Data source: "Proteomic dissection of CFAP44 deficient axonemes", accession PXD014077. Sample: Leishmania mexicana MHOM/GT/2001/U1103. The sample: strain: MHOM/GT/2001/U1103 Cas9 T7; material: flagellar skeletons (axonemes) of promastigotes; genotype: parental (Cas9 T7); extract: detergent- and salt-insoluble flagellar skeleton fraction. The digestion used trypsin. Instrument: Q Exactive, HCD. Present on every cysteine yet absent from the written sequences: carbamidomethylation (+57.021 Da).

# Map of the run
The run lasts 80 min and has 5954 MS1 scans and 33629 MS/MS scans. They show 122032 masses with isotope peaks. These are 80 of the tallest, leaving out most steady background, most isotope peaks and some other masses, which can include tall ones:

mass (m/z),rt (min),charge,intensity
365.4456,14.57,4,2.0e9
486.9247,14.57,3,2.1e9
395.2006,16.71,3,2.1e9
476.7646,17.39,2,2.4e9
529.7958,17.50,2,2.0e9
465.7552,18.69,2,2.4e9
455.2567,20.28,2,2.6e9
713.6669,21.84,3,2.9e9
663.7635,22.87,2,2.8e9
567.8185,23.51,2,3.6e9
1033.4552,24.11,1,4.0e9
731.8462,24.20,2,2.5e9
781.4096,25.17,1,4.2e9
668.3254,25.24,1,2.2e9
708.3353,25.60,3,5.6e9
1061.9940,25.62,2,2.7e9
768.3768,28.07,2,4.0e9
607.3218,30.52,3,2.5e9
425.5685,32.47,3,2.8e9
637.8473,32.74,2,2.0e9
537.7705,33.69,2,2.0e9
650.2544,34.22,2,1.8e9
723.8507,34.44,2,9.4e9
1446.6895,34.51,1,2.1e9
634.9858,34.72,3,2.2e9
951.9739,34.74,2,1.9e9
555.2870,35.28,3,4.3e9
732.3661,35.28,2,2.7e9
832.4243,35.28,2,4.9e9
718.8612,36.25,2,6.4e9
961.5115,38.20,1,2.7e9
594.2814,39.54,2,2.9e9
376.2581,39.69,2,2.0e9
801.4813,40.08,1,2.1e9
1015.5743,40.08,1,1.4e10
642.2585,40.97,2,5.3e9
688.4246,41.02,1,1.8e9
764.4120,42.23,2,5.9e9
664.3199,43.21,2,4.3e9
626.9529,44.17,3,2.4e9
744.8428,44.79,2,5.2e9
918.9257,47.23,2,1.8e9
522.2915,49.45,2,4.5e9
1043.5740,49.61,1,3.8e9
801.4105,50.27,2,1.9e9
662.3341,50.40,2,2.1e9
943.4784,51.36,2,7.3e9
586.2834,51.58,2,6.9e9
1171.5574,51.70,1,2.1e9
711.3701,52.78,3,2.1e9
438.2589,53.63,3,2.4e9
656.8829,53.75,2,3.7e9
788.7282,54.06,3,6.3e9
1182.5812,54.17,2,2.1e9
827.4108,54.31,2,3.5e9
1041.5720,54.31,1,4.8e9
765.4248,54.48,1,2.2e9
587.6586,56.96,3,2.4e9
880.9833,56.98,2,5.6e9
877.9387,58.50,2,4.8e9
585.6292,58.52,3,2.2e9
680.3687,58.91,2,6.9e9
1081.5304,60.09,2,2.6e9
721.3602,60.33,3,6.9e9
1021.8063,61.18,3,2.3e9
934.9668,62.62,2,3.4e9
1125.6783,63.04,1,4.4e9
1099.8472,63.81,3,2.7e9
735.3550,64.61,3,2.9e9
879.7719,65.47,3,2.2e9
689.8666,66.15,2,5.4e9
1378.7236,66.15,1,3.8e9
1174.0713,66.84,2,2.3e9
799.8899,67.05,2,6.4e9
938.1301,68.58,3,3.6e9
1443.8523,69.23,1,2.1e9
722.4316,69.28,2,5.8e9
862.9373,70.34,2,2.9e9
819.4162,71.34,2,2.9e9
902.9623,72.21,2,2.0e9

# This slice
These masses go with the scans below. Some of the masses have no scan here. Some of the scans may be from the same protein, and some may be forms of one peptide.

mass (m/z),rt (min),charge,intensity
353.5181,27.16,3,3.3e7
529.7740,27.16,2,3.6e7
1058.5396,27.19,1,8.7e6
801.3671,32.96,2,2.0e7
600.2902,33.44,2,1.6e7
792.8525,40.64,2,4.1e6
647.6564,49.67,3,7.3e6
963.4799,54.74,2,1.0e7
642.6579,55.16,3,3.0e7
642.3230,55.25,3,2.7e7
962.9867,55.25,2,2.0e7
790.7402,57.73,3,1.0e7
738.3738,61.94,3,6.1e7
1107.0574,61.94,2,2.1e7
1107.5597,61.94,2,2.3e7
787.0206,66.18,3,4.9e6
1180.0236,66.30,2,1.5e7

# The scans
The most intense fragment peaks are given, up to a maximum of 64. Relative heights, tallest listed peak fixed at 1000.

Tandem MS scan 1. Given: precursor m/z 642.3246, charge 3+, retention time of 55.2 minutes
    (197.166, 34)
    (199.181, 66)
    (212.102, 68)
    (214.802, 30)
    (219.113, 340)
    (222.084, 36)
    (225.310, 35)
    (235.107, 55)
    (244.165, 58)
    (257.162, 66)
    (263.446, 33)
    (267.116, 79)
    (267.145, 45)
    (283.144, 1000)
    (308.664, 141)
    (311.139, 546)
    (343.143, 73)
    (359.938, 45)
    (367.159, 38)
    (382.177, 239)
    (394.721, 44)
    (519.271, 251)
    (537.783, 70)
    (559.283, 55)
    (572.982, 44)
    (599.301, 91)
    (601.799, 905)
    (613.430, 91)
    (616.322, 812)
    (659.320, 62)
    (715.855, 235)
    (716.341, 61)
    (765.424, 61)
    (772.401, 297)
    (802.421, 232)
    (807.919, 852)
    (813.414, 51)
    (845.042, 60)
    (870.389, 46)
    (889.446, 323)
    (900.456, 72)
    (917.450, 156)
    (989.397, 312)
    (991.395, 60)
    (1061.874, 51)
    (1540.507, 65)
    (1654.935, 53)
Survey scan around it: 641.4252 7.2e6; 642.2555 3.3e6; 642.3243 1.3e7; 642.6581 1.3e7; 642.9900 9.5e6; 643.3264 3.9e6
Candidate peptides:
1) FYAILDERDSVPGGMVR - 99%
Protein: EF-hand domain-containing protein (LMXM_08_1120, E9AMI2)
Identified fragments:
    (197.166, 34) "?"
    (199.181, 66) "?"
    (212.102, 68) "internal PGG"
    (214.802, 30) "?"
    (219.113, 340) "?"
    (222.084, 36) "?"
    (225.310, 35) "?"
    (235.107, 55) "internal YA"
    (244.165, 58) "?"
    (257.162, 66) "y2-NH3"
    (263.446, 33) "?"
    (267.116, 79) "?"
    (267.145, 45) "?"
    (283.144, 1000) "a2"
    (308.664, 141) "y6++"
    (311.139, 546) "b2"
    (343.143, 73) "internal PGGM"
    (359.938, 45) "?"
    (367.159, 38) "?"
    (382.177, 239) "b3"
    (394.721, 44) "?"
    (519.271, 251) "y5"
    (537.783, 70) "?"
    (559.283, 55) "?"
    (572.982, 44) "?"
    (599.301, 91) "y6-NH3"
    (601.799, 905) "y11++"
    (613.430, 91) "?"
    (616.322, 812) "y6"
    (659.320, 62) "y12++"
    (715.855, 235) "y13++"
    (716.341, 61) "?"
    (765.424, 61) "?"
    (772.401, 297) "y14++"
    (802.421, 232) "y8"
    (807.919, 852) "y15++"
    (813.414, 51) "?"
    (845.042, 60) "?"
    (870.389, 46) "?"
    (889.446, 323) "y16++"
    (900.456, 72) "?"
    (917.450, 156) "y9"
    (989.397, 312) "?"
    (991.395, 60) "?"
    (1061.874, 51) "?"
    (1540.507, 65) "?"
    (1654.935, 53) "?"

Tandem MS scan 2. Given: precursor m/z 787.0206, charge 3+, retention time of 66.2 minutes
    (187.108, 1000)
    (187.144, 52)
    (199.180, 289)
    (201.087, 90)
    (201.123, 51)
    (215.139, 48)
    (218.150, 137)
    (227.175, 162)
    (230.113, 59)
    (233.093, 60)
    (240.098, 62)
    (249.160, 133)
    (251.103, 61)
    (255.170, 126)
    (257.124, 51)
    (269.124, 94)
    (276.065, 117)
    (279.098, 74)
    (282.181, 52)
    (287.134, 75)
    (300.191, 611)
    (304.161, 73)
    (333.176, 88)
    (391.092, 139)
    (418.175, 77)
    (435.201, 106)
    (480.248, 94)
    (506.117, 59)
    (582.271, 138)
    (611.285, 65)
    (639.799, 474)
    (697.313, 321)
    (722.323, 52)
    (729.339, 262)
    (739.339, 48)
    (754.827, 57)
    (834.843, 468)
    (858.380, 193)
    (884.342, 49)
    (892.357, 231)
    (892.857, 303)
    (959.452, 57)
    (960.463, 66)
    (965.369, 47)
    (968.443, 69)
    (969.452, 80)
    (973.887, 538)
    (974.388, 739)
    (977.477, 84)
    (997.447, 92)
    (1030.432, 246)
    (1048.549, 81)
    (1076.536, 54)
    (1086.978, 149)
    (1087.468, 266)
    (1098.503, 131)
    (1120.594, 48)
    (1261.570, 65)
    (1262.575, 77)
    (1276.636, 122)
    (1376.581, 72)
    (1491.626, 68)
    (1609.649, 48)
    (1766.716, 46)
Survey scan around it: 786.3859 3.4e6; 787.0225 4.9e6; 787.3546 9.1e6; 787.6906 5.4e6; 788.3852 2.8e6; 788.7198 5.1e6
Candidate peptides:
1) SVLLYDCDDYTREFFMER - 99%
Protein: EF-hand domain-containing protein (LMXM_08_1120, E9AMI2)
Identified fragments:
    (187.108, 1000) "b2"
    (187.144, 52) "?"
    (199.180, 289) "internal LL-CO"
    (201.087, 90) "?"
    (201.123, 51) "?"
    (215.139, 48) "?"
    (218.150, 137) "?"
    (227.175, 162) "internal LL"
    (230.113, 59) "?"
    (233.093, 60) "?"
    (240.098, 62) "?"
    (249.160, 133) "?"
    (251.103, 61) "internal YD-CO"
    (255.170, 126) "?"
    (257.124, 51) "?"
    (269.124, 94) "?"
    (276.065, 117) "internal DC"
    (279.098, 74) "internal YD"
    (282.181, 52) "b3-H2O"
    (287.134, 75) "y2-NH3"
    (300.191, 611) "b3"
    (304.161, 73) "y2"
    (333.176, 88) "?"
    (391.092, 139) "internal DCD"
    (418.175, 77) "y3-NH3"
    (435.201, 106) "y3"
    (480.248, 94) "?"
    (506.117, 59) "internal DCDD"
    (582.271, 138) "y4"
    (611.285, 65) "?"
    (639.799, 474) "y9++"
    (697.313, 321) "y10++"
    (722.323, 52) "?"
    (729.339, 262) "y5"
    (739.339, 48) "?"
    (754.827, 57) "y11++"
    (834.843, 468) "y12++"
    (858.380, 193) "y6"
    (884.342, 49) "?"
    (892.357, 231) "y13++"
    (892.857, 303) "y13++ 13C"
    (959.452, 57) "?"
    (960.463, 66) "?"
    (965.369, 47) "y14-NH3++"
    (968.443, 69) "?"
    (969.452, 80) "?"
    (973.887, 538) "y14++"
    (974.388, 739) "y14++ 13C"
    (977.477, 84) "?"
    (997.447, 92) "y7-NH3"
    (1030.432, 246) "y15++"
    (1048.549, 81) "?"
    (1076.536, 54) "?"
    (1086.978, 149) "y16++"
    (1087.468, 266) "?"
    (1098.503, 131) "y8-NH3"
    (1120.594, 48) "?"
    (1261.570, 65) "y9-NH3"
    (1262.575, 77) "y9-NH3 13C"
    (1276.636, 122) "?"
    (1376.581, 72) "?"
    (1491.626, 68) "y11-NH3"
    (1609.649, 48) "?"
    (1766.716, 46) "?"
Probably co-isolated: GSQQYRGLSVAELTQQMFDAK (3+), giving y2 218.150, y3 333.176, y4 480.248, y5 611.285, y6 739.339, b9 977.477, b12 1276.636

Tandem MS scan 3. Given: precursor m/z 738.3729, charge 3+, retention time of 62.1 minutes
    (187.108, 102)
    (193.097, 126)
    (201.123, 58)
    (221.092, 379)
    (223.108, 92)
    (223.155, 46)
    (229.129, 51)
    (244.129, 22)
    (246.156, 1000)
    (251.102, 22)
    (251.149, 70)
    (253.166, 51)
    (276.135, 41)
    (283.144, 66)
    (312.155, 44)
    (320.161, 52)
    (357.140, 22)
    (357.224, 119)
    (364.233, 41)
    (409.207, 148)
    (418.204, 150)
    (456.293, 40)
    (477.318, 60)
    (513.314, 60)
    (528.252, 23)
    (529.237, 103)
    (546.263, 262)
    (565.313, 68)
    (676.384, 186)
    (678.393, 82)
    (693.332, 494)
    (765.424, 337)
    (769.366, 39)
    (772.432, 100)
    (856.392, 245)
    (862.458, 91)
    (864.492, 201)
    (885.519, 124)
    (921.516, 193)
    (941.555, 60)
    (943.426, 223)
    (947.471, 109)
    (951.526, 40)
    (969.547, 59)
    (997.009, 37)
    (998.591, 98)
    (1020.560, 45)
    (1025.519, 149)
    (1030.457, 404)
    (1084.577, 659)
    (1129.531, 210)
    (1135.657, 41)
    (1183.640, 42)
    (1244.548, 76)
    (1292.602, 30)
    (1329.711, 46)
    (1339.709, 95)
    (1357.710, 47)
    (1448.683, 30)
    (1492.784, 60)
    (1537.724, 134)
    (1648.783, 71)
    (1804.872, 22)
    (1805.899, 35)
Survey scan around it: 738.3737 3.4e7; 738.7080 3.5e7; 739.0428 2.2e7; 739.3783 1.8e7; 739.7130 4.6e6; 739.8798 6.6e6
Candidate peptides:
1) YGVSLRPPVDVSSYFQGDAR - 99%
Protein: EF-hand domain-containing protein (LMXM_08_1120, E9AMI2)
Identified fragments:
    (187.108, 102) "internal VS"
    (193.097, 126) "a2"
    (201.123, 58) "internal SL"
    (221.092, 379) "b2"
    (223.108, 92) "internal SY-CO"
    (223.155, 46) "?"
    (229.129, 51) "y2-NH3"
    (244.129, 22) "internal GVS"
    (246.156, 1000) "y2"
    (251.102, 22) "internal SY"
    (251.149, 70) "?"
    (253.166, 51) "?"
    (276.135, 41) "internal FQ"
    (283.144, 66) "?"
    (312.155, 44) "internal PVD"
    (320.161, 52) "b3"
    (357.140, 22) "?"
    (357.224, 119) "internal SLR"
    (364.233, 41) "?"
    (409.207, 148) "internal PPVD"
    (418.204, 150) "y4"
    (456.293, 40) "internal VSLR"
    (477.318, 60) "?"
    (513.314, 60) "?"
    (528.252, 23) "y5-H2O"
    (529.237, 103) "y5-NH3"
    (546.263, 262) "y5"
    (565.313, 68) "?"
    (676.384, 186) "?"
    (678.393, 82) "?"
    (693.332, 494) "y6"
    (765.424, 337) "?"
    (769.366, 39) "y14++"
    (772.432, 100) "?"
    (856.392, 245) "y7"
    (862.458, 91) "?"
    (864.492, 201) "?"
    (885.519, 124) "?"
    (921.516, 193) "?"
    (941.555, 60) "a9"
    (943.426, 223) "y8"
    (947.471, 109) "y17++"
    (951.526, 40) "?"
    (969.547, 59) "b9"
    (997.009, 37) "y18++"
    (998.591, 98) "?"
    (1020.560, 45) "?"
    (1025.519, 149) "y19++"
    (1030.457, 404) "y9"
    (1084.577, 659) "b10"
    (1129.531, 210) "y10"
    (1135.657, 41) "?"
    (1183.640, 42) "b11"
    (1244.548, 76) "y11"
    (1292.602, 30) "?"
    (1329.711, 46) "a13"
    (1339.709, 95) "b13-H2O"
    (1357.710, 47) "b13"
    (1448.683, 30) "?"
    (1492.784, 60) "?"
    (1537.724, 134) "y14"
    (1648.783, 71) "?"
    (1804.872, 22) "?"
    (1805.899, 35) "?"

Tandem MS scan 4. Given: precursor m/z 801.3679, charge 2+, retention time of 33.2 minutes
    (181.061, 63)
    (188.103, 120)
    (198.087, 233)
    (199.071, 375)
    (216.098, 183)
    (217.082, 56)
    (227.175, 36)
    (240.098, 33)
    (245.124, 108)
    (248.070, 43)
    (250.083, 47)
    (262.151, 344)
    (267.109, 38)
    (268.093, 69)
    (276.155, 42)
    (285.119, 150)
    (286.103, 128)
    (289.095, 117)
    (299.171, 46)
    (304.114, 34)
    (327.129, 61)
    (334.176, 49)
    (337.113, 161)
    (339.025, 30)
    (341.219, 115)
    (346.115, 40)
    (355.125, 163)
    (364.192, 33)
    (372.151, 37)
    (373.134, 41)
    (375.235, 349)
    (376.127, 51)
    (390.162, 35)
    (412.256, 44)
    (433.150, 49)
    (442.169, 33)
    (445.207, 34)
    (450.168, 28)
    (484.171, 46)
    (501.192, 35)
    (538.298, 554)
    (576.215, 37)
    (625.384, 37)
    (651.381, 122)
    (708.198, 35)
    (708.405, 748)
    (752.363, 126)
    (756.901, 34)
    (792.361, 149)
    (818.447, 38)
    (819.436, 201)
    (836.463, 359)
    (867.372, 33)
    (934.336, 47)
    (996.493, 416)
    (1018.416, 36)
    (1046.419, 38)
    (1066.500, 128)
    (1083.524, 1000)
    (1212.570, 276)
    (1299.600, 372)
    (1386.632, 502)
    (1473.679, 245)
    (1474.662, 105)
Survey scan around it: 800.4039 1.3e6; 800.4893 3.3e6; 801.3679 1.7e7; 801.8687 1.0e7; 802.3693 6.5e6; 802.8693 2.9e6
Candidate peptides:
1) QSSSESCQGLYLSR - 99%
Protein: EF-hand domain-containing protein (LMXM_08_1120, E9AMI2)
Identified fragments:
    (181.061, 63) "?"
    (188.103, 120) "a2"
    (198.087, 233) "b2-H2O"
    (199.071, 375) "b2-NH3"
    (216.098, 183) "b2"
    (217.082, 56) "internal SE"
    (227.175, 36) "?"
    (240.098, 33) "?"
    (245.124, 108) "y2-NH3"
    (248.070, 43) "internal SC"
    (250.083, 47) "?"
    (262.151, 344) "y2"
    (267.109, 38) "?"
    (268.093, 69) "?"
    (276.155, 42) "?"
    (285.119, 150) "b3-H2O"
    (286.103, 128) "b3-NH3"
    (289.095, 117) "internal CQ"
    (299.171, 46) "internal QGL"
    (304.114, 34) "internal SSE"
    (327.129, 61) "?"
    (334.176, 49) "internal GLY"
    (337.113, 161) "?"
    (339.025, 30) "?"
    (341.219, 115) "?"
    (346.115, 40) "internal CQG"
    (355.125, 163) "?"
    (364.192, 33) "?"
    (372.151, 37) "b4-H2O"
    (373.134, 41) "b4-NH3"
    (375.235, 349) "y3"
    (376.127, 51) "internal SCQ"
    (390.162, 35) "b4"
    (412.256, 44) "?"
    (433.150, 49) "internal SCQG"
    (442.169, 33) "?"
    (445.207, 34) "?"
    (450.168, 28) "?"
    (484.171, 46) "?"
    (501.192, 35) "b5-H2O"
    (538.298, 554) "y4"
    (576.215, 37) "?"
    (625.384, 37) "?"
    (651.381, 122) "y5"
    (708.198, 35) "?"
    (708.405, 748) "y6"
    (752.363, 126) "?"
    (756.901, 34) "?"
    (792.361, 149) "parent-H2O++"
    (818.447, 38) "y7-H2O"
    (819.436, 201) "y7-NH3"
    (836.463, 359) "y7"
    (867.372, 33) "?"
    (934.336, 47) "?"
    (996.493, 416) "y8"
    (1018.416, 36) "?"
    (1046.419, 38) "b10-H2O"
    (1066.500, 128) "y9-NH3"
    (1083.524, 1000) "y9"
    (1212.570, 276) "y10"
    (1299.600, 372) "y11"
    (1386.632, 502) "y12"
    (1473.679, 245) "?"
    (1474.662, 105) "?"

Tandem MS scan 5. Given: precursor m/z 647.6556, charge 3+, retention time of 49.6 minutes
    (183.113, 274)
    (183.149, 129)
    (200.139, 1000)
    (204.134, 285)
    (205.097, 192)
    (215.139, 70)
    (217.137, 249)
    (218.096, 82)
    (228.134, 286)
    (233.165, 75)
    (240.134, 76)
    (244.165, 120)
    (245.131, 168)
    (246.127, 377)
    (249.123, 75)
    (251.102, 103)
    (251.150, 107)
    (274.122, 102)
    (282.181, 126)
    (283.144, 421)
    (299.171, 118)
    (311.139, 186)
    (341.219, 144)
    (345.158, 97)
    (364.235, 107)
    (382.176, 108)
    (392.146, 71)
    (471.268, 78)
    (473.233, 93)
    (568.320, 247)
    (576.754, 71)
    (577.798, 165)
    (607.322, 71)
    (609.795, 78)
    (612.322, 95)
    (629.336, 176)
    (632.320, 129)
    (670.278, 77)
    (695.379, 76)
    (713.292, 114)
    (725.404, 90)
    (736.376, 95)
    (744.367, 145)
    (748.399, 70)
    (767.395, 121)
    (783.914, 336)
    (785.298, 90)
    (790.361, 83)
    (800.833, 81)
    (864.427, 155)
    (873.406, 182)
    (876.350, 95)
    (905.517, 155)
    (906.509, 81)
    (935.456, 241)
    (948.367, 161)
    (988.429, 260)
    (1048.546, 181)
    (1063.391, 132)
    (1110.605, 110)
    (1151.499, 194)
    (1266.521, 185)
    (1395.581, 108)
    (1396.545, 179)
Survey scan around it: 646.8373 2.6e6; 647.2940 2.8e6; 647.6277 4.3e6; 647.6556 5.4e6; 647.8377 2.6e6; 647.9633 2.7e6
Compared with scan 1, this peptide measures about 15.99 Da heavier. Recurring here: that scan's b2 and b3. Shifted by that mass, divided by the ion's charge: that scan's y6 to 632.320, y11++ to 609.795.
Candidate peptides:
1) FYAILDERDSVPGGM(ox)VR - 90%
Protein: EF-hand domain-containing protein (LMXM_08_1120, E9AMI2)
Identified fragments:
    (183.113, 274) "?"
    (183.149, 129) "?"
    (200.139, 1000) "?"
    (204.134, 285) "?"
    (205.097, 192) "?"
    (215.139, 70) "?"
    (217.137, 249) "?"
    (218.096, 82) "?"
    (228.134, 286) "?"
    (233.165, 75) "?"
    (240.134, 76) "?"
    (244.165, 120) "?"
    (245.131, 168) "?"
    (246.127, 377) "?"
    (249.123, 75) "?"
    (251.102, 103) "?"
    (251.150, 107) "?"
    (274.122, 102) "?"
    (282.181, 126) "?"
    (283.144, 421) "a2"
    (299.171, 118) "?"
    (311.139, 186) "b2"
    (341.219, 144) "?"
    (345.158, 97) "?"
    (364.235, 107) "?"
    (382.176, 108) "b3"
    (392.146, 71) "?"
    (471.268, 78) "y5-CH4SO"
    (473.233, 93) "?"
    (568.320, 247) "y6-CH4SO"
    (576.754, 71) "?"
    (577.798, 165) "y11-CH4SO++"
    (607.322, 71) "?"
    (609.795, 78) "y11++"
    (612.322, 95) "?"
    (629.336, 176) "?"
    (632.320, 129) "y6"
    (670.278, 77) "?"
    (695.379, 76) "?"
    (713.292, 114) "?"
    (725.404, 90) "?"
    (736.376, 95) "?"
    (744.367, 145) "?"
    (748.399, 70) "?"
    (767.395, 121) "?"
    (783.914, 336) "?"
    (785.298, 90) "?"
    (790.361, 83) "?"
    (800.833, 81) "?"
    (864.427, 155) "?"
    (873.406, 182) "?"
    (876.350, 95) "?"
    (905.517, 155) "?"
    (906.509, 81) "?"
    (935.456, 241) "?"
    (948.367, 161) "?"
    (988.429, 260) "?"
    (1048.546, 181) "?"
    (1063.391, 132) "?"
    (1110.605, 110) "?"
    (1151.499, 194) "?"
    (1266.521, 185) "?"
    (1395.581, 108) "?"
    (1396.545, 179) "?"
Probably co-isolated: NLLGFEDYDEDRGPDGK (3+), giving y2 204.134, b2 228.134, b3 341.219, y5 473.233, y6 629.336, y7 744.367, y8 873.406, y9 988.429, y10 1151.499, y11 1266.521

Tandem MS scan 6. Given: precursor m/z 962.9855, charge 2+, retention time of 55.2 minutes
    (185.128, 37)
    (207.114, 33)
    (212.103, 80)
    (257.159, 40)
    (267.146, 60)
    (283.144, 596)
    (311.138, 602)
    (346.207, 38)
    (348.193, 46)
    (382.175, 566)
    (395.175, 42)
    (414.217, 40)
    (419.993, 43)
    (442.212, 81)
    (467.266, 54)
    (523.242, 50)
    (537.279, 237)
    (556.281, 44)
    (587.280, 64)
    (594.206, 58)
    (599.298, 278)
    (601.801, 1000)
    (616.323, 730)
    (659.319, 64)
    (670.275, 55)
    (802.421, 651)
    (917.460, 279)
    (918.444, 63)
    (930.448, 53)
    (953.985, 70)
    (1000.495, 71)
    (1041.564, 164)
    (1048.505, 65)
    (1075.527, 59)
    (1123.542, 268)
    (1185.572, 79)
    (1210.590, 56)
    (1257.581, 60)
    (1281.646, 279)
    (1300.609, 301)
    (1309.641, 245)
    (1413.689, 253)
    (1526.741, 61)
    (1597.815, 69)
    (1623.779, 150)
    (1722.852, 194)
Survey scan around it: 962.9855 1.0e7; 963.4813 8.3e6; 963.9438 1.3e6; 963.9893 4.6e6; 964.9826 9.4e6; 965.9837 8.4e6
The same neutral mass as scan 1, at another charge and at about the same time. Recurring here: scan 1's b2, b3, y6, y8, y11++ and y12++.
Candidate peptides:
1) FYAILDERDSVPGGMVR - 99%
Protein: EF-hand domain-containing protein (LMXM_08_1120, E9AMI2)
Identified fragments:
    (185.128, 37) "internal AI"
    (207.114, 33) "?"
    (212.103, 80) "internal PGG"
    (257.159, 40) "y2-NH3"
    (267.146, 60) "?"
    (283.144, 596) "a2"
    (311.138, 602) "b2"
    (346.207, 38) "?"
    (348.193, 46) "internal YAI"
    (382.175, 566) "b3"
    (395.175, 42) "?"
    (414.217, 40) "?"
    (419.993, 43) "?"
    (442.212, 81) "internal PGGMV"
    (467.266, 54) "?"
    (523.242, 50) "?"
    (537.279, 237) "y10++"
    (556.281, 44) "?"
    (587.280, 64) "?"
    (594.206, 58) "?"
    (599.298, 278) "y6-NH3"
    (601.801, 1000) "y11++"
    (616.323, 730) "y6"
    (659.319, 64) "y12++"
    (670.275, 55) "?"
    (802.421, 651) "y8"
    (917.460, 279) "?"
    (918.444, 63) "?"
    (930.448, 53) "?"
    (953.985, 70) "parent-H2O++"
    (1000.495, 71) "?"
    (1041.564, 164) "?"
    (1048.505, 65) "?"
    (1075.527, 59) "?"
    (1123.542, 268) "b9"
    (1185.572, 79) "y11-NH3"
    (1210.590, 56) "?"
    (1257.581, 60) "?"
    (1281.646, 279) "a11"
    (1300.609, 301) "?"
    (1309.641, 245) "b11"
    (1413.689, 253) "y13-NH3"
    (1526.741, 61) "?"
    (1597.815, 69) "?"
    (1623.779, 150) "?"
    (1722.852, 194) "?"

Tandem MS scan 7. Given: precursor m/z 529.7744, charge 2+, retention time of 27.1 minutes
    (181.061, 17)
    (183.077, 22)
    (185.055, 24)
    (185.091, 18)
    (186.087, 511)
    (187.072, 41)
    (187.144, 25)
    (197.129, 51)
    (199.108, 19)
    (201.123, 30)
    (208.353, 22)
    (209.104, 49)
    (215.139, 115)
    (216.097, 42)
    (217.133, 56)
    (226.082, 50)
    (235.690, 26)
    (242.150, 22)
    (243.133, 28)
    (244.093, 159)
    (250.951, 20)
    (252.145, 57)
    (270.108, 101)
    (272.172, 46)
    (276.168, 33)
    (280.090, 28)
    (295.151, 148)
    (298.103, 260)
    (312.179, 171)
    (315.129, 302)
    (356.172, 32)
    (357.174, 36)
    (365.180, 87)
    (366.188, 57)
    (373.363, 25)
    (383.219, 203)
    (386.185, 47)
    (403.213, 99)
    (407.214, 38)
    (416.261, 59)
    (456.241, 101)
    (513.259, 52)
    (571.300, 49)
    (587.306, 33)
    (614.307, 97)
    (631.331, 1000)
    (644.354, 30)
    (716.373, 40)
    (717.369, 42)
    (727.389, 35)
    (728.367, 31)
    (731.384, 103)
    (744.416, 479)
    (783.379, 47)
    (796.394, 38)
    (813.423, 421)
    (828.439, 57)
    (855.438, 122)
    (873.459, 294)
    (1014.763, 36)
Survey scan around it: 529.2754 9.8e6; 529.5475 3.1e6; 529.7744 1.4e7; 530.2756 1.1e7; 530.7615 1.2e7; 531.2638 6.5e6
Candidate peptides:
1) ANELTFAHR - 99%
Protein: EF-hand domain-containing protein (LMXM_08_1120, E9AMI2)
Identified fragments:
    (181.061, 17) "?"
    (183.077, 22) "?"
    (185.055, 24) "?"
    (185.091, 18) "?"
    (186.087, 511) "b2"
    (187.072, 41) "?"
    (187.144, 25) "internal LT-CO"
    (197.129, 51) "internal LT-H2O"
    (199.108, 19) "?"
    (201.123, 30) "?"
    (208.353, 22) "?"
    (209.104, 49) "internal AH"
    (215.139, 115) "internal LT"
    (216.097, 42) "internal NE-CO"
    (217.133, 56) "?"
    (226.082, 50) "internal NE-H2O"
    (235.690, 26) "?"
    (242.150, 22) "?"
    (243.133, 28) "internal EL"
    (244.093, 159) "internal NE"
    (250.951, 20) "?"
    (252.145, 57) "?"
    (270.108, 101) "?"
    (272.172, 46) "?"
    (276.168, 33) "?"
    (280.090, 28) "?"
    (295.151, 148) "y2-NH3"
    (298.103, 260) "b3-NH3"
    (312.179, 171) "y2"
    (315.129, 302) "b3"
    (356.172, 32) "internal FAH"
    (357.174, 36) "?"
    (365.180, 87) "?"
    (366.188, 57) "y3-NH3"
    (373.363, 25) "?"
    (383.219, 203) "y3"
    (386.185, 47) "?"
    (403.213, 99) "?"
    (407.214, 38) "?"
    (416.261, 59) "?"
    (456.241, 101) "?"
    (513.259, 52) "y4-NH3"
    (571.300, 49) "?"
    (587.306, 33) "?"
    (614.307, 97) "y5-NH3"
    (631.331, 1000) "y5"
    (644.354, 30) "?"
    (716.373, 40) "?"
    (717.369, 42) "?"
    (727.389, 35) "y6-NH3"
    (728.367, 31) "?"
    (731.384, 103) "?"
    (744.416, 479) "y6"
    (783.379, 47) "?"
    (796.394, 38) "?"
    (813.423, 421) "?"
    (828.439, 57) "?"
    (855.438, 122) "?"
    (873.459, 294) "y7"
    (1014.763, 36) "?"

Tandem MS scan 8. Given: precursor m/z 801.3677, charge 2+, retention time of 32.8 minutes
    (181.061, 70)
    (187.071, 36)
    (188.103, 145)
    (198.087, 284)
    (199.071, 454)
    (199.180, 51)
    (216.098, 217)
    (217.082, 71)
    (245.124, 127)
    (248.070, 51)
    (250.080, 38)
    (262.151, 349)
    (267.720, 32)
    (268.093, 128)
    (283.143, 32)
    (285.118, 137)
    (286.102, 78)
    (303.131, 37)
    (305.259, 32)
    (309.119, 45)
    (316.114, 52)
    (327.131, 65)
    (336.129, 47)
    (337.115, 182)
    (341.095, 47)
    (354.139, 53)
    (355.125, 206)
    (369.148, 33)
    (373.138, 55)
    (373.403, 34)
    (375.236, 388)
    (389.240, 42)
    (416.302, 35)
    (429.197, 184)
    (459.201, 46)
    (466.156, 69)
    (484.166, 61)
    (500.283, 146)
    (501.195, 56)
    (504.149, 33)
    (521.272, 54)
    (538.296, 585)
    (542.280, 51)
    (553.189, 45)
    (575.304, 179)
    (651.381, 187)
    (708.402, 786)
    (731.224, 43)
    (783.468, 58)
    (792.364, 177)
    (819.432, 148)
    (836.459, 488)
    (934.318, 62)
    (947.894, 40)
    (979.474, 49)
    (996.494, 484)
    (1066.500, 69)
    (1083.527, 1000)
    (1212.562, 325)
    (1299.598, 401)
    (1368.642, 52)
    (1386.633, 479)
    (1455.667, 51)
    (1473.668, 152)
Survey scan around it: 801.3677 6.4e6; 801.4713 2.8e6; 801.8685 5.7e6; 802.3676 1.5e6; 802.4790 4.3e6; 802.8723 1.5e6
The same precursor as scan 4 and at about the same time. Recurring here: that scan's y5, y6, y7, y8, y9, y10, y11 and y12.
Candidate peptides:
1) QSSSESCQGLYLSR - 99%
Protein: EF-hand domain-containing protein (LMXM_08_1120, E9AMI2)
Identified fragments:
    (181.061, 70) "?"
    (187.071, 36) "?"
    (188.103, 145) "a2"
    (198.087, 284) "b2-H2O"
    (199.071, 454) "b2-NH3"
    (199.180, 51) "?"
    (216.098, 217) "b2"
    (217.082, 71) "internal SE"
    (245.124, 127) "y2-NH3"
    (248.070, 51) "internal SC"
    (250.080, 38) "?"
    (262.151, 349) "y2"
    (267.720, 32) "?"
    (268.093, 128) "?"
    (283.143, 32) "?"
    (285.118, 137) "b3-H2O"
    (286.102, 78) "b3-NH3"
    (303.131, 37) "b3"
    (305.259, 32) "?"
    (309.119, 45) "?"
    (316.114, 52) "?"
    (327.131, 65) "?"
    (336.129, 47) "?"
    (337.115, 182) "?"
    (341.095, 47) "?"
    (354.139, 53) "?"
    (355.125, 206) "?"
    (369.148, 33) "?"
    (373.138, 55) "b4-NH3"
    (373.403, 34) "?"
    (375.236, 388) "y3"
    (389.240, 42) "?"
    (416.302, 35) "?"
    (429.197, 184) "?"
    (459.201, 46) "internal CQGL"
    (466.156, 69) "?"
    (484.166, 61) "?"
    (500.283, 146) "?"
    (501.195, 56) "b5-H2O"
    (504.149, 33) "?"
    (521.272, 54) "y4-NH3"
    (538.296, 585) "y4"
    (542.280, 51) "?"
    (553.189, 45) "?"
    (575.304, 179) "?"
    (651.381, 187) "y5"
    (708.402, 786) "y6"
    (731.224, 43) "?"
    (783.468, 58) "?"
    (792.364, 177) "parent-H2O++"
    (819.432, 148) "y7-NH3"
    (836.459, 488) "y7"
    (934.318, 62) "b9-NH3"
    (947.894, 40) "?"
    (979.474, 49) "y8-NH3"
    (996.494, 484) "y8"
    (1066.500, 69) "y9-NH3"
    (1083.527, 1000) "y9"
    (1212.562, 325) "y10"
    (1299.598, 401) "y11"
    (1368.642, 52) "?"
    (1386.633, 479) "y12"
    (1455.667, 51) "y13-H2O"
    (1473.668, 152) "y13"

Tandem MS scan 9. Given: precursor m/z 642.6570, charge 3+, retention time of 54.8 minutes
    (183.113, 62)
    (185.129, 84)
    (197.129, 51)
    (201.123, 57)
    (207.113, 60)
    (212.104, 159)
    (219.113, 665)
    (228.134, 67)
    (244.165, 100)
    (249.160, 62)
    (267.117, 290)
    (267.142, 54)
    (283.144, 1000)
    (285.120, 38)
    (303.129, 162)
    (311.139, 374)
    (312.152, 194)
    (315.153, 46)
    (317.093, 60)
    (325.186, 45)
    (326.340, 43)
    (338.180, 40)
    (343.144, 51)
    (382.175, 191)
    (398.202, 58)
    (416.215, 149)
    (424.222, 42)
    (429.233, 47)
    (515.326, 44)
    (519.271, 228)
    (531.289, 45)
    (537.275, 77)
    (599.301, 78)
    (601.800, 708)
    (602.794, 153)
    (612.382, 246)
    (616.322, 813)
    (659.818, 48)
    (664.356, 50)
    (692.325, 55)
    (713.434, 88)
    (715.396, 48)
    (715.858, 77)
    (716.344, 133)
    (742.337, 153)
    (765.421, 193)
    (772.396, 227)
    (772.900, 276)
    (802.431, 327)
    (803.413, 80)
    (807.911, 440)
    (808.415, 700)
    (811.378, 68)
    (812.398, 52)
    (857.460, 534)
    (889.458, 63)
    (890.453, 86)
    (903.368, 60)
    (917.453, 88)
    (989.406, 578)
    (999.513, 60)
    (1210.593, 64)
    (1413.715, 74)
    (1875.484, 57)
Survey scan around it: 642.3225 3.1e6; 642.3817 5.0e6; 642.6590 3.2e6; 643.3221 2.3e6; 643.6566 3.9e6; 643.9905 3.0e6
Candidate peptides:
1) FYAILDERDSVPGGMVR via the M+1 peak - 99%
Protein: EF-hand domain-containing protein (LMXM_08_1120, E9AMI2)
Identified fragments:
    (183.113, 62) "?"
    (185.129, 84) "internal AI"
    (197.129, 51) "internal VP"
    (201.123, 57) "?"
    (207.113, 60) "?"
    (212.104, 159) "internal PGG"
    (219.113, 665) "?"
    (228.134, 67) "?"
    (244.165, 100) "?"
    (249.160, 62) "?"
    (267.117, 290) "?"
    (267.142, 54) "?"
    (283.144, 1000) "a2"
    (285.120, 38) "?"
    (303.129, 162) "?"
    (311.139, 374) "b2"
    (312.152, 194) "?"
    (315.153, 46) "?"
    (317.093, 60) "?"
    (325.186, 45) "?"
    (326.340, 43) "?"
    (338.180, 40) "?"
    (343.144, 51) "internal PGGM"
    (382.175, 191) "b3"
    (398.202, 58) "?"
    (416.215, 149) "?"
    (424.222, 42) "?"
    (429.233, 47) "?"
    (515.326, 44) "?"
    (519.271, 228) "y5"
    (531.289, 45) "?"
    (537.275, 77) "y10++"
    (599.301, 78) "y6-NH3"
    (601.800, 708) "y11++"
    (602.794, 153) "?"
    (612.382, 246) "?"
    (616.322, 813) "y6"
    (659.818, 48) "?"
    (664.356, 50) "?"
    (692.325, 55) "?"
    (713.434, 88) "?"
    (715.396, 48) "y7"
    (715.858, 77) "y13++"
    (716.344, 133) "?"
    (742.337, 153) "?"
    (765.421, 193) "?"
    (772.396, 227) "y14++"
    (772.900, 276) "y14++ 13C"
    (802.431, 327) "y8"
    (803.413, 80) "?"
    (807.911, 440) "y15++"
    (808.415, 700) "y15++ 13C"
    (811.378, 68) "?"
    (812.398, 52) "?"
    (857.460, 534) "?"
    (889.458, 63) "y16++"
    (890.453, 86) "?"
    (903.368, 60) "?"
    (917.453, 88) "y9"
    (989.406, 578) "?"
    (999.513, 60) "?"
    (1210.593, 64) "?"
    (1413.715, 74) "?"
    (1875.484, 57) "?"

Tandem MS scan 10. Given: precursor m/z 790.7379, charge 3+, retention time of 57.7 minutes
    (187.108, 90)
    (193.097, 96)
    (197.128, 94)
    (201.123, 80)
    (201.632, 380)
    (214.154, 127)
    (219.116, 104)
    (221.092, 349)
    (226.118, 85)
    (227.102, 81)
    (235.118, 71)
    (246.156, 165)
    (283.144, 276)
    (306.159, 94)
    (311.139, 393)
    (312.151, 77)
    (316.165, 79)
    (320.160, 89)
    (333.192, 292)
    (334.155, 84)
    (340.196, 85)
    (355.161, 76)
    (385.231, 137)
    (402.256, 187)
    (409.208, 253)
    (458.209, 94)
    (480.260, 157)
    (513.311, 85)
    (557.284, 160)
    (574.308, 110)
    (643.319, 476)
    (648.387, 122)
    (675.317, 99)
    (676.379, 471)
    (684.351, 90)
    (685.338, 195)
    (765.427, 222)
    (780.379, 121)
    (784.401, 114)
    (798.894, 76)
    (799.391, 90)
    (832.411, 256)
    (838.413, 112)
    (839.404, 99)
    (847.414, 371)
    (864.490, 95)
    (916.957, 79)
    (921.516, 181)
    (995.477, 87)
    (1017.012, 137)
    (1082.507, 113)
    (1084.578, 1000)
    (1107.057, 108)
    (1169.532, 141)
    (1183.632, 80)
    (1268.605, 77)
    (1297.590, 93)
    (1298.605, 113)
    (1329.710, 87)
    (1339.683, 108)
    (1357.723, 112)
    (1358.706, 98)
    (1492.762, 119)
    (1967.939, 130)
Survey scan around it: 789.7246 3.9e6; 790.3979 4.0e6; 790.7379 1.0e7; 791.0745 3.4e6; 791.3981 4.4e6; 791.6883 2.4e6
Candidate peptides:
1) YGVSLRPPVDVSSYFQGDARR via the M+1 peak - 90%
Protein: EF-hand domain-containing protein (LMXM_08_1120, E9AMI2)
Identified fragments:
    (187.108, 90) "internal VS"
    (193.097, 96) "a2"
    (197.128, 94) "internal PV"
    (201.123, 80) "internal SL"
    (201.632, 380) "y3++"
    (214.154, 127) "?"
    (219.116, 104) "?"
    (221.092, 349) "b2"
    (226.118, 85) "?"
    (227.102, 81) "?"
    (235.118, 71) "?"
    (246.156, 165) "?"
    (283.144, 276) "internal YF-CO"
    (306.159, 94) "?"
    (311.139, 393) "internal YF"
    (312.151, 77) "?"
    (316.165, 79) "?"
    (320.160, 89) "b3"
    (333.192, 292) "?"
    (334.155, 84) "?"
    (340.196, 85) "?"
    (355.161, 76) "?"
    (385.231, 137) "y3-NH3"
    (402.256, 187) "y3"
    (409.208, 253) "internal PPVD"
    (458.209, 94) "?"
    (480.260, 157) "?"
    (513.311, 85) "?"
    (557.284, 160) "y5-NH3"
    (574.308, 110) "y5"
    (643.319, 476) "y11++"
    (648.387, 122) "a6"
    (675.317, 99) "?"
    (676.379, 471) "b6"
    (684.351, 90) "y6-H2O"
    (685.338, 195) "y6-NH3"
    (765.427, 222) "?"
    (780.379, 121) "?"
    (784.401, 114) "parent-H2O+++"
    (798.894, 76) "y14++"
    (799.391, 90) "y14++ 13C"
    (832.411, 256) "y7-NH3"
    (838.413, 112) "y15-H2O++"
    (839.404, 99) "?"
    (847.414, 371) "y15++"
    (864.490, 95) "?"
    (916.957, 79) "y16-NH3++"
    (921.516, 181) "?"
    (995.477, 87) "y8-NH3"
    (1017.012, 137) "y18-NH3++"
    (1082.507, 113) "y9-NH3"
    (1084.578, 1000) "b10"
    (1107.057, 108) "?"
    (1169.532, 141) "y10-NH3"
    (1183.632, 80) "b11"
    (1268.605, 77) "y11-NH3"
    (1297.590, 93) "?"
    (1298.605, 113) "?"
    (1329.710, 87) "a13"
    (1339.683, 108) "b13-H2O"
    (1357.723, 112) "b13"
    (1358.706, 98) "?"
    (1492.762, 119) "?"
    (1967.939, 130) "b18"

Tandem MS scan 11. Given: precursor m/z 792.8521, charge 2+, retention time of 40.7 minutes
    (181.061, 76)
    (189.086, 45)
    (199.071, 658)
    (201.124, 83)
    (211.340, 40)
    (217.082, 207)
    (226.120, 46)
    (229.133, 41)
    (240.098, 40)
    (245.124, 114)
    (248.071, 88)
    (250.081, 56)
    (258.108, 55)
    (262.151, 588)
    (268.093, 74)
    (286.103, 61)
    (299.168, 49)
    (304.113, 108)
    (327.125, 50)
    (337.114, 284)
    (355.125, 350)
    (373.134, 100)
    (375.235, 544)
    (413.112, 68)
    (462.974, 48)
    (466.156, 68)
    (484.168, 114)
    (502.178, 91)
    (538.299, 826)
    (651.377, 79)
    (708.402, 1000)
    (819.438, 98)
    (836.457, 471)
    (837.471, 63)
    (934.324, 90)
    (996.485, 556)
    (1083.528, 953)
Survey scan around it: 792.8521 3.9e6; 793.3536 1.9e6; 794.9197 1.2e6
Relative to scan 8, this peptide measures about 17.03 Da lighter. Shared peaks include that scan's y2, y3, y4, y5, y6, y7, y8 and y9. Shifted by that mass: that scan's b2 to 199.071, b3 to 286.103.
Candidate peptides:
1) (pyro)-QSSSESCQGLYLSR - 99%
Protein: EF-hand domain-containing protein (LMXM_08_1120, E9AMI2)
Identified fragments:
    (181.061, 76) "b2-H2O"
    (189.086, 45) "internal SE-CO"
    (199.071, 658) "b2"
    (201.124, 83) "internal LS"
    (211.340, 40) "?"
    (217.082, 207) "internal SE"
    (226.120, 46) "?"
    (229.133, 41) "?"
    (240.098, 40) "?"
    (245.124, 114) "y2-NH3"
    (248.071, 88) "internal SC"
    (250.081, 56) "?"
    (258.108, 55) "a3"
    (262.151, 588) "y2"
    (268.093, 74) "b3-H2O"
    (286.103, 61) "b3"
    (299.168, 49) "?"
    (304.113, 108) "internal SSE"
    (327.125, 50) "?"
    (337.114, 284) "?"
    (355.125, 350) "b4-H2O"
    (373.134, 100) "b4"
    (375.235, 544) "y3"
    (413.112, 68) "?"
    (462.974, 48) "?"
    (466.156, 68) "?"
    (484.168, 114) "b5-H2O"
    (502.178, 91) "b5"
    (538.299, 826) "y4"
    (651.377, 79) "y5"
    (708.402, 1000) "y6"
    (819.438, 98) "y7-NH3"
    (836.457, 471) "y7"
    (837.471, 63) "?"
    (934.324, 90) "b9"
    (996.485, 556) "y8"
    (1083.528, 953) "y9"

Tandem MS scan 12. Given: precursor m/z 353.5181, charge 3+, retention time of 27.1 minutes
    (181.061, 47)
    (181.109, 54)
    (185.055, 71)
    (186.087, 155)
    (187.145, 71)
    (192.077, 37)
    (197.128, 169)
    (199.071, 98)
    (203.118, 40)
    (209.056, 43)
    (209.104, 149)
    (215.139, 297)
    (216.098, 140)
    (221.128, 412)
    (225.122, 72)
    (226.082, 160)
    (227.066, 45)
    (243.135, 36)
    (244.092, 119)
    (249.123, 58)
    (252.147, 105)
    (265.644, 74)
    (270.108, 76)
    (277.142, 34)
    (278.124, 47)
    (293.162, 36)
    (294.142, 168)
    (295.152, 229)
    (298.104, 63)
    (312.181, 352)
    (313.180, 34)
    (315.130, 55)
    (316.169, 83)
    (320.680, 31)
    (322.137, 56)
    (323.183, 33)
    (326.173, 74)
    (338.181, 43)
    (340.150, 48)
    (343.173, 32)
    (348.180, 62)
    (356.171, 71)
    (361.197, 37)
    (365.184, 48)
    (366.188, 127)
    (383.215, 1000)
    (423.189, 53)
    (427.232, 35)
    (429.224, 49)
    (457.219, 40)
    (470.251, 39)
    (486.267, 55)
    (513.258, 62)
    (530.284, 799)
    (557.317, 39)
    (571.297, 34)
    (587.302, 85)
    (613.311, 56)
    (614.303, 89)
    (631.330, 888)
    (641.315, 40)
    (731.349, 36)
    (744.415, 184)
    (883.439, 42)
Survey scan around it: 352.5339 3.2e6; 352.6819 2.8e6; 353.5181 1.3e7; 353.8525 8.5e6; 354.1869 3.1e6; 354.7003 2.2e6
Same neutral mass as scan 7, at another charge and at about the same time. Shared peaks include that scan's b2, b3, y2, y3, y5 and y6.
Candidate peptides:
1) ANELTFAHR - 99%
Protein: EF-hand domain-containing protein (LMXM_08_1120, E9AMI2)
Identified fragments:
    (181.061, 47) "?"
    (181.109, 54) "internal AH-CO"
    (185.055, 71) "?"
    (186.087, 155) "b2"
    (187.145, 71) "internal LT-CO"
    (192.077, 37) "?"
    (197.128, 169) "internal LT-H2O"
    (199.071, 98) "?"
    (203.118, 40) "?"
    (209.056, 43) "?"
    (209.104, 149) "internal AH"
    (215.139, 297) "internal LT"
    (216.098, 140) "internal NE-CO"
    (221.128, 412) "internal TF-CO"
    (225.122, 72) "internal EL-H2O"
    (226.082, 160) "internal NE-H2O"
    (227.066, 45) "?"
    (243.135, 36) "internal EL"
    (244.092, 119) "internal NE"
    (249.123, 58) "internal TF"
    (252.147, 105) "?"
    (265.644, 74) "y4++"
    (270.108, 76) "?"
    (277.142, 34) "?"
    (278.124, 47) "?"
    (293.162, 36) "?"
    (294.142, 168) "?"
    (295.152, 229) "y2-NH3"
    (298.104, 63) "b3-NH3"
    (312.181, 352) "y2"
    (313.180, 34) "?"
    (315.130, 55) "b3"
    (316.169, 83) "y5++"
    (320.680, 31) "?"
    (322.137, 56) "?"
    (323.183, 33) "?"
    (326.173, 74) "?"
    (338.181, 43) "?"
    (340.150, 48) "?"
    (343.173, 32) "?"
    (348.180, 62) "?"
    (356.171, 71) "internal FAH"
    (361.197, 37) "?"
    (365.184, 48) "?"
    (366.188, 127) "y3-NH3"
    (383.215, 1000) "y3"
    (423.189, 53) "?"
    (427.232, 35) "?"
    (429.224, 49) "?"
    (457.219, 40) "internal TFAH"
    (470.251, 39) "?"
    (486.267, 55) "?"
    (513.258, 62) "y4-NH3"
    (530.284, 799) "y4"
    (557.317, 39) "?"
    (571.297, 34) "?"
    (587.302, 85) "?"
    (613.311, 56) "?"
    (614.303, 89) "y5-NH3"
    (631.330, 888) "y5"
    (641.315, 40) "?"
    (731.349, 36) "?"
    (744.415, 184) "y6"
    (883.439, 42) "?"

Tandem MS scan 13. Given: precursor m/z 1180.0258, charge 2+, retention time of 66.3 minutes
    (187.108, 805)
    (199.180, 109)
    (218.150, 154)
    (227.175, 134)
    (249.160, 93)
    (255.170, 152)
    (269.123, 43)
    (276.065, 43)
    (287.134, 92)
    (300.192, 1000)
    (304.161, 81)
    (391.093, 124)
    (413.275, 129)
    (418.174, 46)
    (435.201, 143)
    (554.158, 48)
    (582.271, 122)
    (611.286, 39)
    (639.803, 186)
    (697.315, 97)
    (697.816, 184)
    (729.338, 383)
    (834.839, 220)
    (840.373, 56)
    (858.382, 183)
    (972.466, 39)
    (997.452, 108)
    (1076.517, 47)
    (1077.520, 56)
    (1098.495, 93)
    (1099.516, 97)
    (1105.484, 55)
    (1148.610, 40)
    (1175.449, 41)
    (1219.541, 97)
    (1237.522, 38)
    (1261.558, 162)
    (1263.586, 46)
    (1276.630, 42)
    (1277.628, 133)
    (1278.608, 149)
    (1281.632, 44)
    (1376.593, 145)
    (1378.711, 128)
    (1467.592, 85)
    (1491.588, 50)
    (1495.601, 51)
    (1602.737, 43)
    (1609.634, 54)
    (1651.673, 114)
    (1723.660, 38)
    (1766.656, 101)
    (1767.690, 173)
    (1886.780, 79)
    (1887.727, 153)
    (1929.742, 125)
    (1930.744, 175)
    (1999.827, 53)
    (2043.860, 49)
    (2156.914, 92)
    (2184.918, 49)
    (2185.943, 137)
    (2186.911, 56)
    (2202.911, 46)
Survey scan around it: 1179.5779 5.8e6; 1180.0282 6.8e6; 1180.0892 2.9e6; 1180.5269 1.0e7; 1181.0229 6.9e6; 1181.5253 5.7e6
Same neutral mass as scan 2, at another charge and at about the same time. The peaks in common include that scan's y2, y3, y4, y5, y6, y9++, y10++ and y12++.
Candidate peptides:
1) SVLLYDCDDYTREFFMER - 99%
Protein: EF-hand domain-containing protein (LMXM_08_1120, E9AMI2)
Identified fragments:
    (187.108, 805) "b2"
    (199.180, 109) "internal LL-CO"
    (218.150, 154) "?"
    (227.175, 134) "internal LL"
    (249.160, 93) "?"
    (255.170, 152) "?"
    (269.123, 43) "?"
    (276.065, 43) "internal DC"
    (287.134, 92) "y2-NH3"
    (300.192, 1000) "b3"
    (304.161, 81) "y2"
    (391.093, 124) "internal DCD"
    (413.275, 129) "b4"
    (418.174, 46) "y3-NH3"
    (435.201, 143) "y3"
    (554.158, 48) "internal YDCD"
    (582.271, 122) "y4"
    (611.286, 39) "?"
    (639.803, 186) "y9++"
    (697.315, 97) "y10++"
    (697.816, 184) "?"
    (729.338, 383) "y5"
    (834.839, 220) "y12++"
    (840.373, 56) "y6-H2O"
    (858.382, 183) "y6"
    (972.466, 39) "?"
    (997.452, 108) "y7-NH3"
    (1076.517, 47) "?"
    (1077.520, 56) "?"
    (1098.495, 93) "y8-NH3"
    (1099.516, 97) "?"
    (1105.484, 55) "?"
    (1148.610, 40) "?"
    (1175.449, 41) "?"
    (1219.541, 97) "?"
    (1237.522, 38) "?"
    (1261.558, 162) "y9-NH3"
    (1263.586, 46) "?"
    (1276.630, 42) "?"
    (1277.628, 133) "?"
    (1278.608, 149) "?"
    (1281.632, 44) "?"
    (1376.593, 145) "y10-NH3"
    (1378.711, 128) "?"
    (1467.592, 85) "?"
    (1491.588, 50) "?"
    (1495.601, 51) "?"
    (1602.737, 43) "?"
    (1609.634, 54) "?"
    (1651.673, 114) "?"
    (1723.660, 38) "?"
    (1766.656, 101) "?"
    (1767.690, 173) "?"
    (1886.780, 79) "?"
    (1887.727, 153) "?"
    (1929.742, 125) "y14-NH3"
    (1930.744, 175) "y14-NH3 13C"
    (1999.827, 53) "?"
    (2043.860, 49) "?"
    (2156.914, 92) "?"
    (2184.918, 49) "b17"
    (2185.943, 137) "?"
    (2186.911, 56) "?"
    (2202.911, 46) "?"

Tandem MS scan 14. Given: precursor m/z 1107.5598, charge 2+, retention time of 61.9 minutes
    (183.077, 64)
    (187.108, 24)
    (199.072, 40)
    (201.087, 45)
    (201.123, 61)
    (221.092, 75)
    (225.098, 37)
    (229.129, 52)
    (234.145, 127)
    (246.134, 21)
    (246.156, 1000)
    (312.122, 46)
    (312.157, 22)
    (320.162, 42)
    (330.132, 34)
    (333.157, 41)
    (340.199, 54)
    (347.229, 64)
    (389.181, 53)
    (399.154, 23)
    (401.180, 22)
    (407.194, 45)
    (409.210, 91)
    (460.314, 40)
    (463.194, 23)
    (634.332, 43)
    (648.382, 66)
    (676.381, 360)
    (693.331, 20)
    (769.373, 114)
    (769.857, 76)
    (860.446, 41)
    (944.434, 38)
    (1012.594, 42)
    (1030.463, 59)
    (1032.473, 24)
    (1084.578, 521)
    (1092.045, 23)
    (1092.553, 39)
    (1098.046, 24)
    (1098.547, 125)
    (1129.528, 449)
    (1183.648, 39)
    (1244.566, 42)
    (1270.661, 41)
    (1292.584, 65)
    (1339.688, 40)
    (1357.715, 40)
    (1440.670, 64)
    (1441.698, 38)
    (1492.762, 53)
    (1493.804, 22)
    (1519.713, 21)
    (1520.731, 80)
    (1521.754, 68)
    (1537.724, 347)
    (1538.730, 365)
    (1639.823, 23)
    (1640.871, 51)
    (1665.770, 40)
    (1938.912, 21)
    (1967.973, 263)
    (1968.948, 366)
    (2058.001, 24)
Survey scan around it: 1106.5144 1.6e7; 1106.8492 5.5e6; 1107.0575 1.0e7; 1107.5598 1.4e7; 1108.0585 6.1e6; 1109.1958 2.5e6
Candidate peptides:
1) YGVSLRPPVDVSSYFQGDAR via the M+1 peak - 99%
Protein: EF-hand domain-containing protein (LMXM_08_1120, E9AMI2)
Identified fragments:
    (183.077, 64) "?"
    (187.108, 24) "internal VS"
    (199.072, 40) "?"
    (201.087, 45) "?"
    (201.123, 61) "internal SL"
    (221.092, 75) "b2"
    (225.098, 37) "?"
    (229.129, 52) "y2-NH3"
    (234.145, 127) "?"
    (246.134, 21) "?"
    (246.156, 1000) "y2"
    (312.122, 46) "?"
    (312.157, 22) "internal PVD"
    (320.162, 42) "b3"
    (330.132, 34) "?"
    (333.157, 41) "internal FQG"
    (340.199, 54) "?"
    (347.229, 64) "?"
    (389.181, 53) "b4-H2O"
    (399.154, 23) "?"
    (401.180, 22) "y4-NH3"
    (407.194, 45) "b4"
    (409.210, 91) "internal PPVD"
    (460.314, 40) "?"
    (463.194, 23) "?"
    (634.332, 43) "?"
    (648.382, 66) "a6"
    (676.381, 360) "b6"
    (693.331, 20) "y6"
    (769.373, 114) "y14++"
    (769.857, 76) "?"
    (860.446, 41) "?"
    (944.434, 38) "?"
    (1012.594, 42) "?"
    (1030.463, 59) "y9"
    (1032.473, 24) "?"
    (1084.578, 521) "b10"
    (1092.045, 23) "?"
    (1092.553, 39) "?"
    (1098.046, 24) "parent-H2O++"
    (1098.547, 125) "parent-NH3++"
    (1129.528, 449) "y10"
    (1183.648, 39) "b11"
    (1244.566, 42) "y11"
    (1270.661, 41) "b12"
    (1292.584, 65) "?"
    (1339.688, 40) "b13-H2O"
    (1357.715, 40) "b13"
    (1440.670, 64) "y13"
    (1441.698, 38) "?"
    (1492.762, 53) "?"
    (1493.804, 22) "?"
    (1519.713, 21) "y14-H2O"
    (1520.731, 80) "y14-NH3"
    (1521.754, 68) "?"
    (1537.724, 347) "y14"
    (1538.730, 365) "y14 13C"
    (1639.823, 23) "?"
    (1640.871, 51) "?"
    (1665.770, 40) "?"
    (1938.912, 21) "?"
    (1967.973, 263) "b18"
    (1968.948, 366) "?"
    (2058.001, 24) "?"

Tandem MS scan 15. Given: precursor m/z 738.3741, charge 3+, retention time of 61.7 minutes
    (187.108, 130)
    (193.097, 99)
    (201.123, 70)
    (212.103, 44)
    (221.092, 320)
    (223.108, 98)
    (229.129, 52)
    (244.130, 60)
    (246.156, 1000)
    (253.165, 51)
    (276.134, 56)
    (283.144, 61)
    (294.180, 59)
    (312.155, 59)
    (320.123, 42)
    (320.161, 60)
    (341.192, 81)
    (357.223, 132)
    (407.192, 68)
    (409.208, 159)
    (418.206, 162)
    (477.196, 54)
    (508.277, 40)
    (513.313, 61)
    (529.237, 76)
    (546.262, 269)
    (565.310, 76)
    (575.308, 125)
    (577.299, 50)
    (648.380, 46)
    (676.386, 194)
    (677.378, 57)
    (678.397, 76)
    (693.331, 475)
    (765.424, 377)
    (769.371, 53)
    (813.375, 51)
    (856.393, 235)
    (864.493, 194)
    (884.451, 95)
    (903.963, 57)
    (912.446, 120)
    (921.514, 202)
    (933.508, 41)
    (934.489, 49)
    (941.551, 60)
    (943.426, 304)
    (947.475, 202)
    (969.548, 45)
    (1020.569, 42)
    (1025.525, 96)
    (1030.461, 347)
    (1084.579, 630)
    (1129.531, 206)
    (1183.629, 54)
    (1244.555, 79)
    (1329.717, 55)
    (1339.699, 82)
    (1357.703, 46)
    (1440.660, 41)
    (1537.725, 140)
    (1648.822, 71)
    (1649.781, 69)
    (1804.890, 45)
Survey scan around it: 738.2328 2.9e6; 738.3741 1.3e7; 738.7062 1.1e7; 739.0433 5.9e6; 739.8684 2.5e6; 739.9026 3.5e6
The same precursor as scan 3 and at about the same time. Recurring here: scan 3's y8, y9, y10, y11, y14, y14++, y17++ and y19++.
Candidate peptides:
1) YGVSLRPPVDVSSYFQGDAR - 99%
Protein: EF-hand domain-containing protein (LMXM_08_1120, E9AMI2)
Identified fragments:
    (187.108, 130) "internal VS"
    (193.097, 99) "a2"
    (201.123, 70) "internal SL"
    (212.103, 44) "?"
    (221.092, 320) "b2"
    (223.108, 98) "?"
    (229.129, 52) "y2-NH3"
    (244.130, 60) "internal GVS"
    (246.156, 1000) "y2"
    (253.165, 51) "?"
    (276.134, 56) "internal FQ"
    (283.144, 61) "?"
    (294.180, 59) "internal PPV"
    (312.155, 59) "internal PVD"
    (320.123, 42) "?"
    (320.161, 60) "b3"
    (341.192, 81) "?"
    (357.223, 132) "internal SLR"
    (407.192, 68) "b4"
    (409.208, 159) "internal PPVD"
    (418.206, 162) "y4"
    (477.196, 54) "?"
    (508.277, 40) "internal PPVDV"
    (513.313, 61) "?"
    (529.237, 76) "y5-NH3"
    (546.262, 269) "y5"
    (565.310, 76) "?"
    (575.308, 125) "?"
    (577.299, 50) "?"
    (648.380, 46) "a6"
    (676.386, 194) "b6"
    (677.378, 57) "?"
    (678.397, 76) "?"
    (693.331, 475) "y6"
    (765.424, 377) "?"
    (769.371, 53) "y14++"
    (813.375, 51) "?"
    (856.393, 235) "y7"
    (864.493, 194) "?"
    (884.451, 95) "?"
    (903.963, 57) "y16++"
    (912.446, 120) "?"
    (921.514, 202) "?"
    (933.508, 41) "?"
    (934.489, 49) "?"
    (941.551, 60) "a9"
    (943.426, 304) "y8"
    (947.475, 202) "y17++"
    (969.548, 45) "b9"
    (1020.569, 42) "?"
    (1025.525, 96) "y19++"
    (1030.461, 347) "y9"
    (1084.579, 630) "b10"
    (1129.531, 206) "y10"
    (1183.629, 54) "?"
    (1244.555, 79) "y11"
    (1329.717, 55) "a13"
    (1339.699, 82) "b13-H2O"
    (1357.703, 46) "b13"
    (1440.660, 41) "y13"
    (1537.725, 140) "y14"
    (1648.822, 71) "?"
    (1649.781, 69) "?"
    (1804.890, 45) "?"

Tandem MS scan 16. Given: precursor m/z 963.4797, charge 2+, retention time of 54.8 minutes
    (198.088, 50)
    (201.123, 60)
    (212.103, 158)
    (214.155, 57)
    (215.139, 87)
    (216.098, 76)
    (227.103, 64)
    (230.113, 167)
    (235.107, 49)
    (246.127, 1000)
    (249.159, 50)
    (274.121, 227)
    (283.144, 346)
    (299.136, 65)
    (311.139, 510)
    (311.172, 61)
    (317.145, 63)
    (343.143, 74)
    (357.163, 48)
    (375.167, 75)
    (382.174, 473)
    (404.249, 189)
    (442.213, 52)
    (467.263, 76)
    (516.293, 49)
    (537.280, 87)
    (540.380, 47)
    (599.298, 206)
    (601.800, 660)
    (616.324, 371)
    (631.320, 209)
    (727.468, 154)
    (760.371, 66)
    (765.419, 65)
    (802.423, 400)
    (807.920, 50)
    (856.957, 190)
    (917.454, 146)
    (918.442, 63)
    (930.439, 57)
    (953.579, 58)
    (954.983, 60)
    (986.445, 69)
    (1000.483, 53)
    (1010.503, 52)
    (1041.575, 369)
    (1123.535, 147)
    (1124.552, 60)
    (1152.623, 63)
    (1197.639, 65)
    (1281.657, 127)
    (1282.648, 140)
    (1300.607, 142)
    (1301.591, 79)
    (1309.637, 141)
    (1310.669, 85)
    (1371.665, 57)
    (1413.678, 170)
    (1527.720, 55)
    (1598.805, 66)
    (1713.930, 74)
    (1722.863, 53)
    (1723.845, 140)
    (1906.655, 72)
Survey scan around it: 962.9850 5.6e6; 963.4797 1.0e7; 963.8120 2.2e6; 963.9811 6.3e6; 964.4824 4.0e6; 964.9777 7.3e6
Candidate peptides:
1) FYAILDERDSVPGGMVR via the M+1 peak - 90%
Protein: EF-hand domain-containing protein (LMXM_08_1120, E9AMI2)
Identified fragments:
    (198.088, 50) "?"
    (201.123, 60) "?"
    (212.103, 158) "internal PGG"
    (214.155, 57) "?"
    (215.139, 87) "?"
    (216.098, 76) "?"
    (227.103, 64) "?"
    (230.113, 167) "?"
    (235.107, 49) "internal YA"
    (246.127, 1000) "?"
    (249.159, 50) "?"
    (274.121, 227) "?"
    (283.144, 346) "a2"
    (299.136, 65) "?"
    (311.139, 510) "b2"
    (311.172, 61) "internal VPGG"
    (317.145, 63) "?"
    (343.143, 74) "internal PGGM"
    (357.163, 48) "?"
    (375.167, 75) "?"
    (382.174, 473) "b3"
    (404.249, 189) "?"
    (442.213, 52) "internal PGGMV"
    (467.263, 76) "?"
    (516.293, 49) "?"
    (537.280, 87) "y10++"
    (540.380, 47) "?"
    (599.298, 206) "y6-NH3"
    (601.800, 660) "y11++"
    (616.324, 371) "y6"
    (631.320, 209) "?"
    (727.468, 154) "?"
    (760.371, 66) "?"
    (765.419, 65) "?"
    (802.423, 400) "y8"
    (807.920, 50) "y15++"
    (856.957, 190) "?"
    (917.454, 146) "y9"
    (918.442, 63) "?"
    (930.439, 57) "?"
    (953.579, 58) "?"
    (954.983, 60) "?"
    (986.445, 69) "?"
    (1000.483, 53) "?"
    (1010.503, 52) "?"
    (1041.575, 369) "?"
    (1123.535, 147) "b9"
    (1124.552, 60) "?"
    (1152.623, 63) "?"
    (1197.639, 65) "?"
    (1281.657, 127) "?"
    (1282.648, 140) "?"
    (1300.607, 142) "y12-NH3"
    (1301.591, 79) "?"
    (1309.637, 141) "b11"
    (1310.669, 85) "?"
    (1371.665, 57) "?"
    (1413.678, 170) "y13-NH3"
    (1527.720, 55) "?"
    (1598.805, 66) "?"
    (1713.930, 74) "?"
    (1722.863, 53) "?"
    (1723.845, 140) "?"
    (1906.655, 72) "?"

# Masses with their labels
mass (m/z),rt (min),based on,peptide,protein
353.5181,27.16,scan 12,ANELTFAHR,EF-hand domain-containing protein (E9AMI2)
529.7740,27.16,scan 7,ANELTFAHR,EF-hand domain-containing protein (E9AMI2)
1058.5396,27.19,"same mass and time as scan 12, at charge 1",ANELTFAHR,EF-hand domain-containing protein (E9AMI2)
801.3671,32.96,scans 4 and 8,QSSSESCQGLYLSR,EF-hand domain-containing protein (E9AMI2)
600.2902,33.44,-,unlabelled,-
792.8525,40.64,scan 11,(pyro)-QSSSESCQGLYLSR,EF-hand domain-containing protein (E9AMI2)
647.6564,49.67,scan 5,FYAILDERDSVPGGM(ox)VR,EF-hand domain-containing protein (E9AMI2)
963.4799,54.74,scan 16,FYAILDERDSVPGGMVR via the M+1 peak,EF-hand domain-containing protein (E9AMI2)
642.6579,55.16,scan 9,FYAILDERDSVPGGMVR via the M+1 peak,EF-hand domain-containing protein (E9AMI2)
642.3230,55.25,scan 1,FYAILDERDSVPGGMVR,EF-hand domain-containing protein (E9AMI2)
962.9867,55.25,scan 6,FYAILDERDSVPGGMVR,EF-hand domain-containing protein (E9AMI2)
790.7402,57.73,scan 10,YGVSLRPPVDVSSYFQGDARR via the M+1 peak,EF-hand domain-containing protein (E9AMI2)
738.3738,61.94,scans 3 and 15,YGVSLRPPVDVSSYFQGDAR,EF-hand domain-containing protein (E9AMI2)
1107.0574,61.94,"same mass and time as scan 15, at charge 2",YGVSLRPPVDVSSYFQGDAR,EF-hand domain-containing protein (E9AMI2)
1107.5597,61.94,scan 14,YGVSLRPPVDVSSYFQGDAR via the M+1 peak,EF-hand domain-containing protein (E9AMI2)
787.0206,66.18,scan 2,SVLLYDCDDYTREFFMER,EF-hand domain-containing protein (E9AMI2)
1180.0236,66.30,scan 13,SVLLYDCDDYTREFFMER,EF-hand domain-containing protein (E9AMI2)

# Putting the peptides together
- Scans 1, 2, 3, 4, 5, 6, 7, 8, 9, 10, 11, 12, 13, 14, 15 and 16: 6 peptides of EF-hand domain-containing protein (LMXM_08_1120, E9AMI2). These scans cover residues 285-301, 320-333, 345-353 and 386-424 of its 861 residues.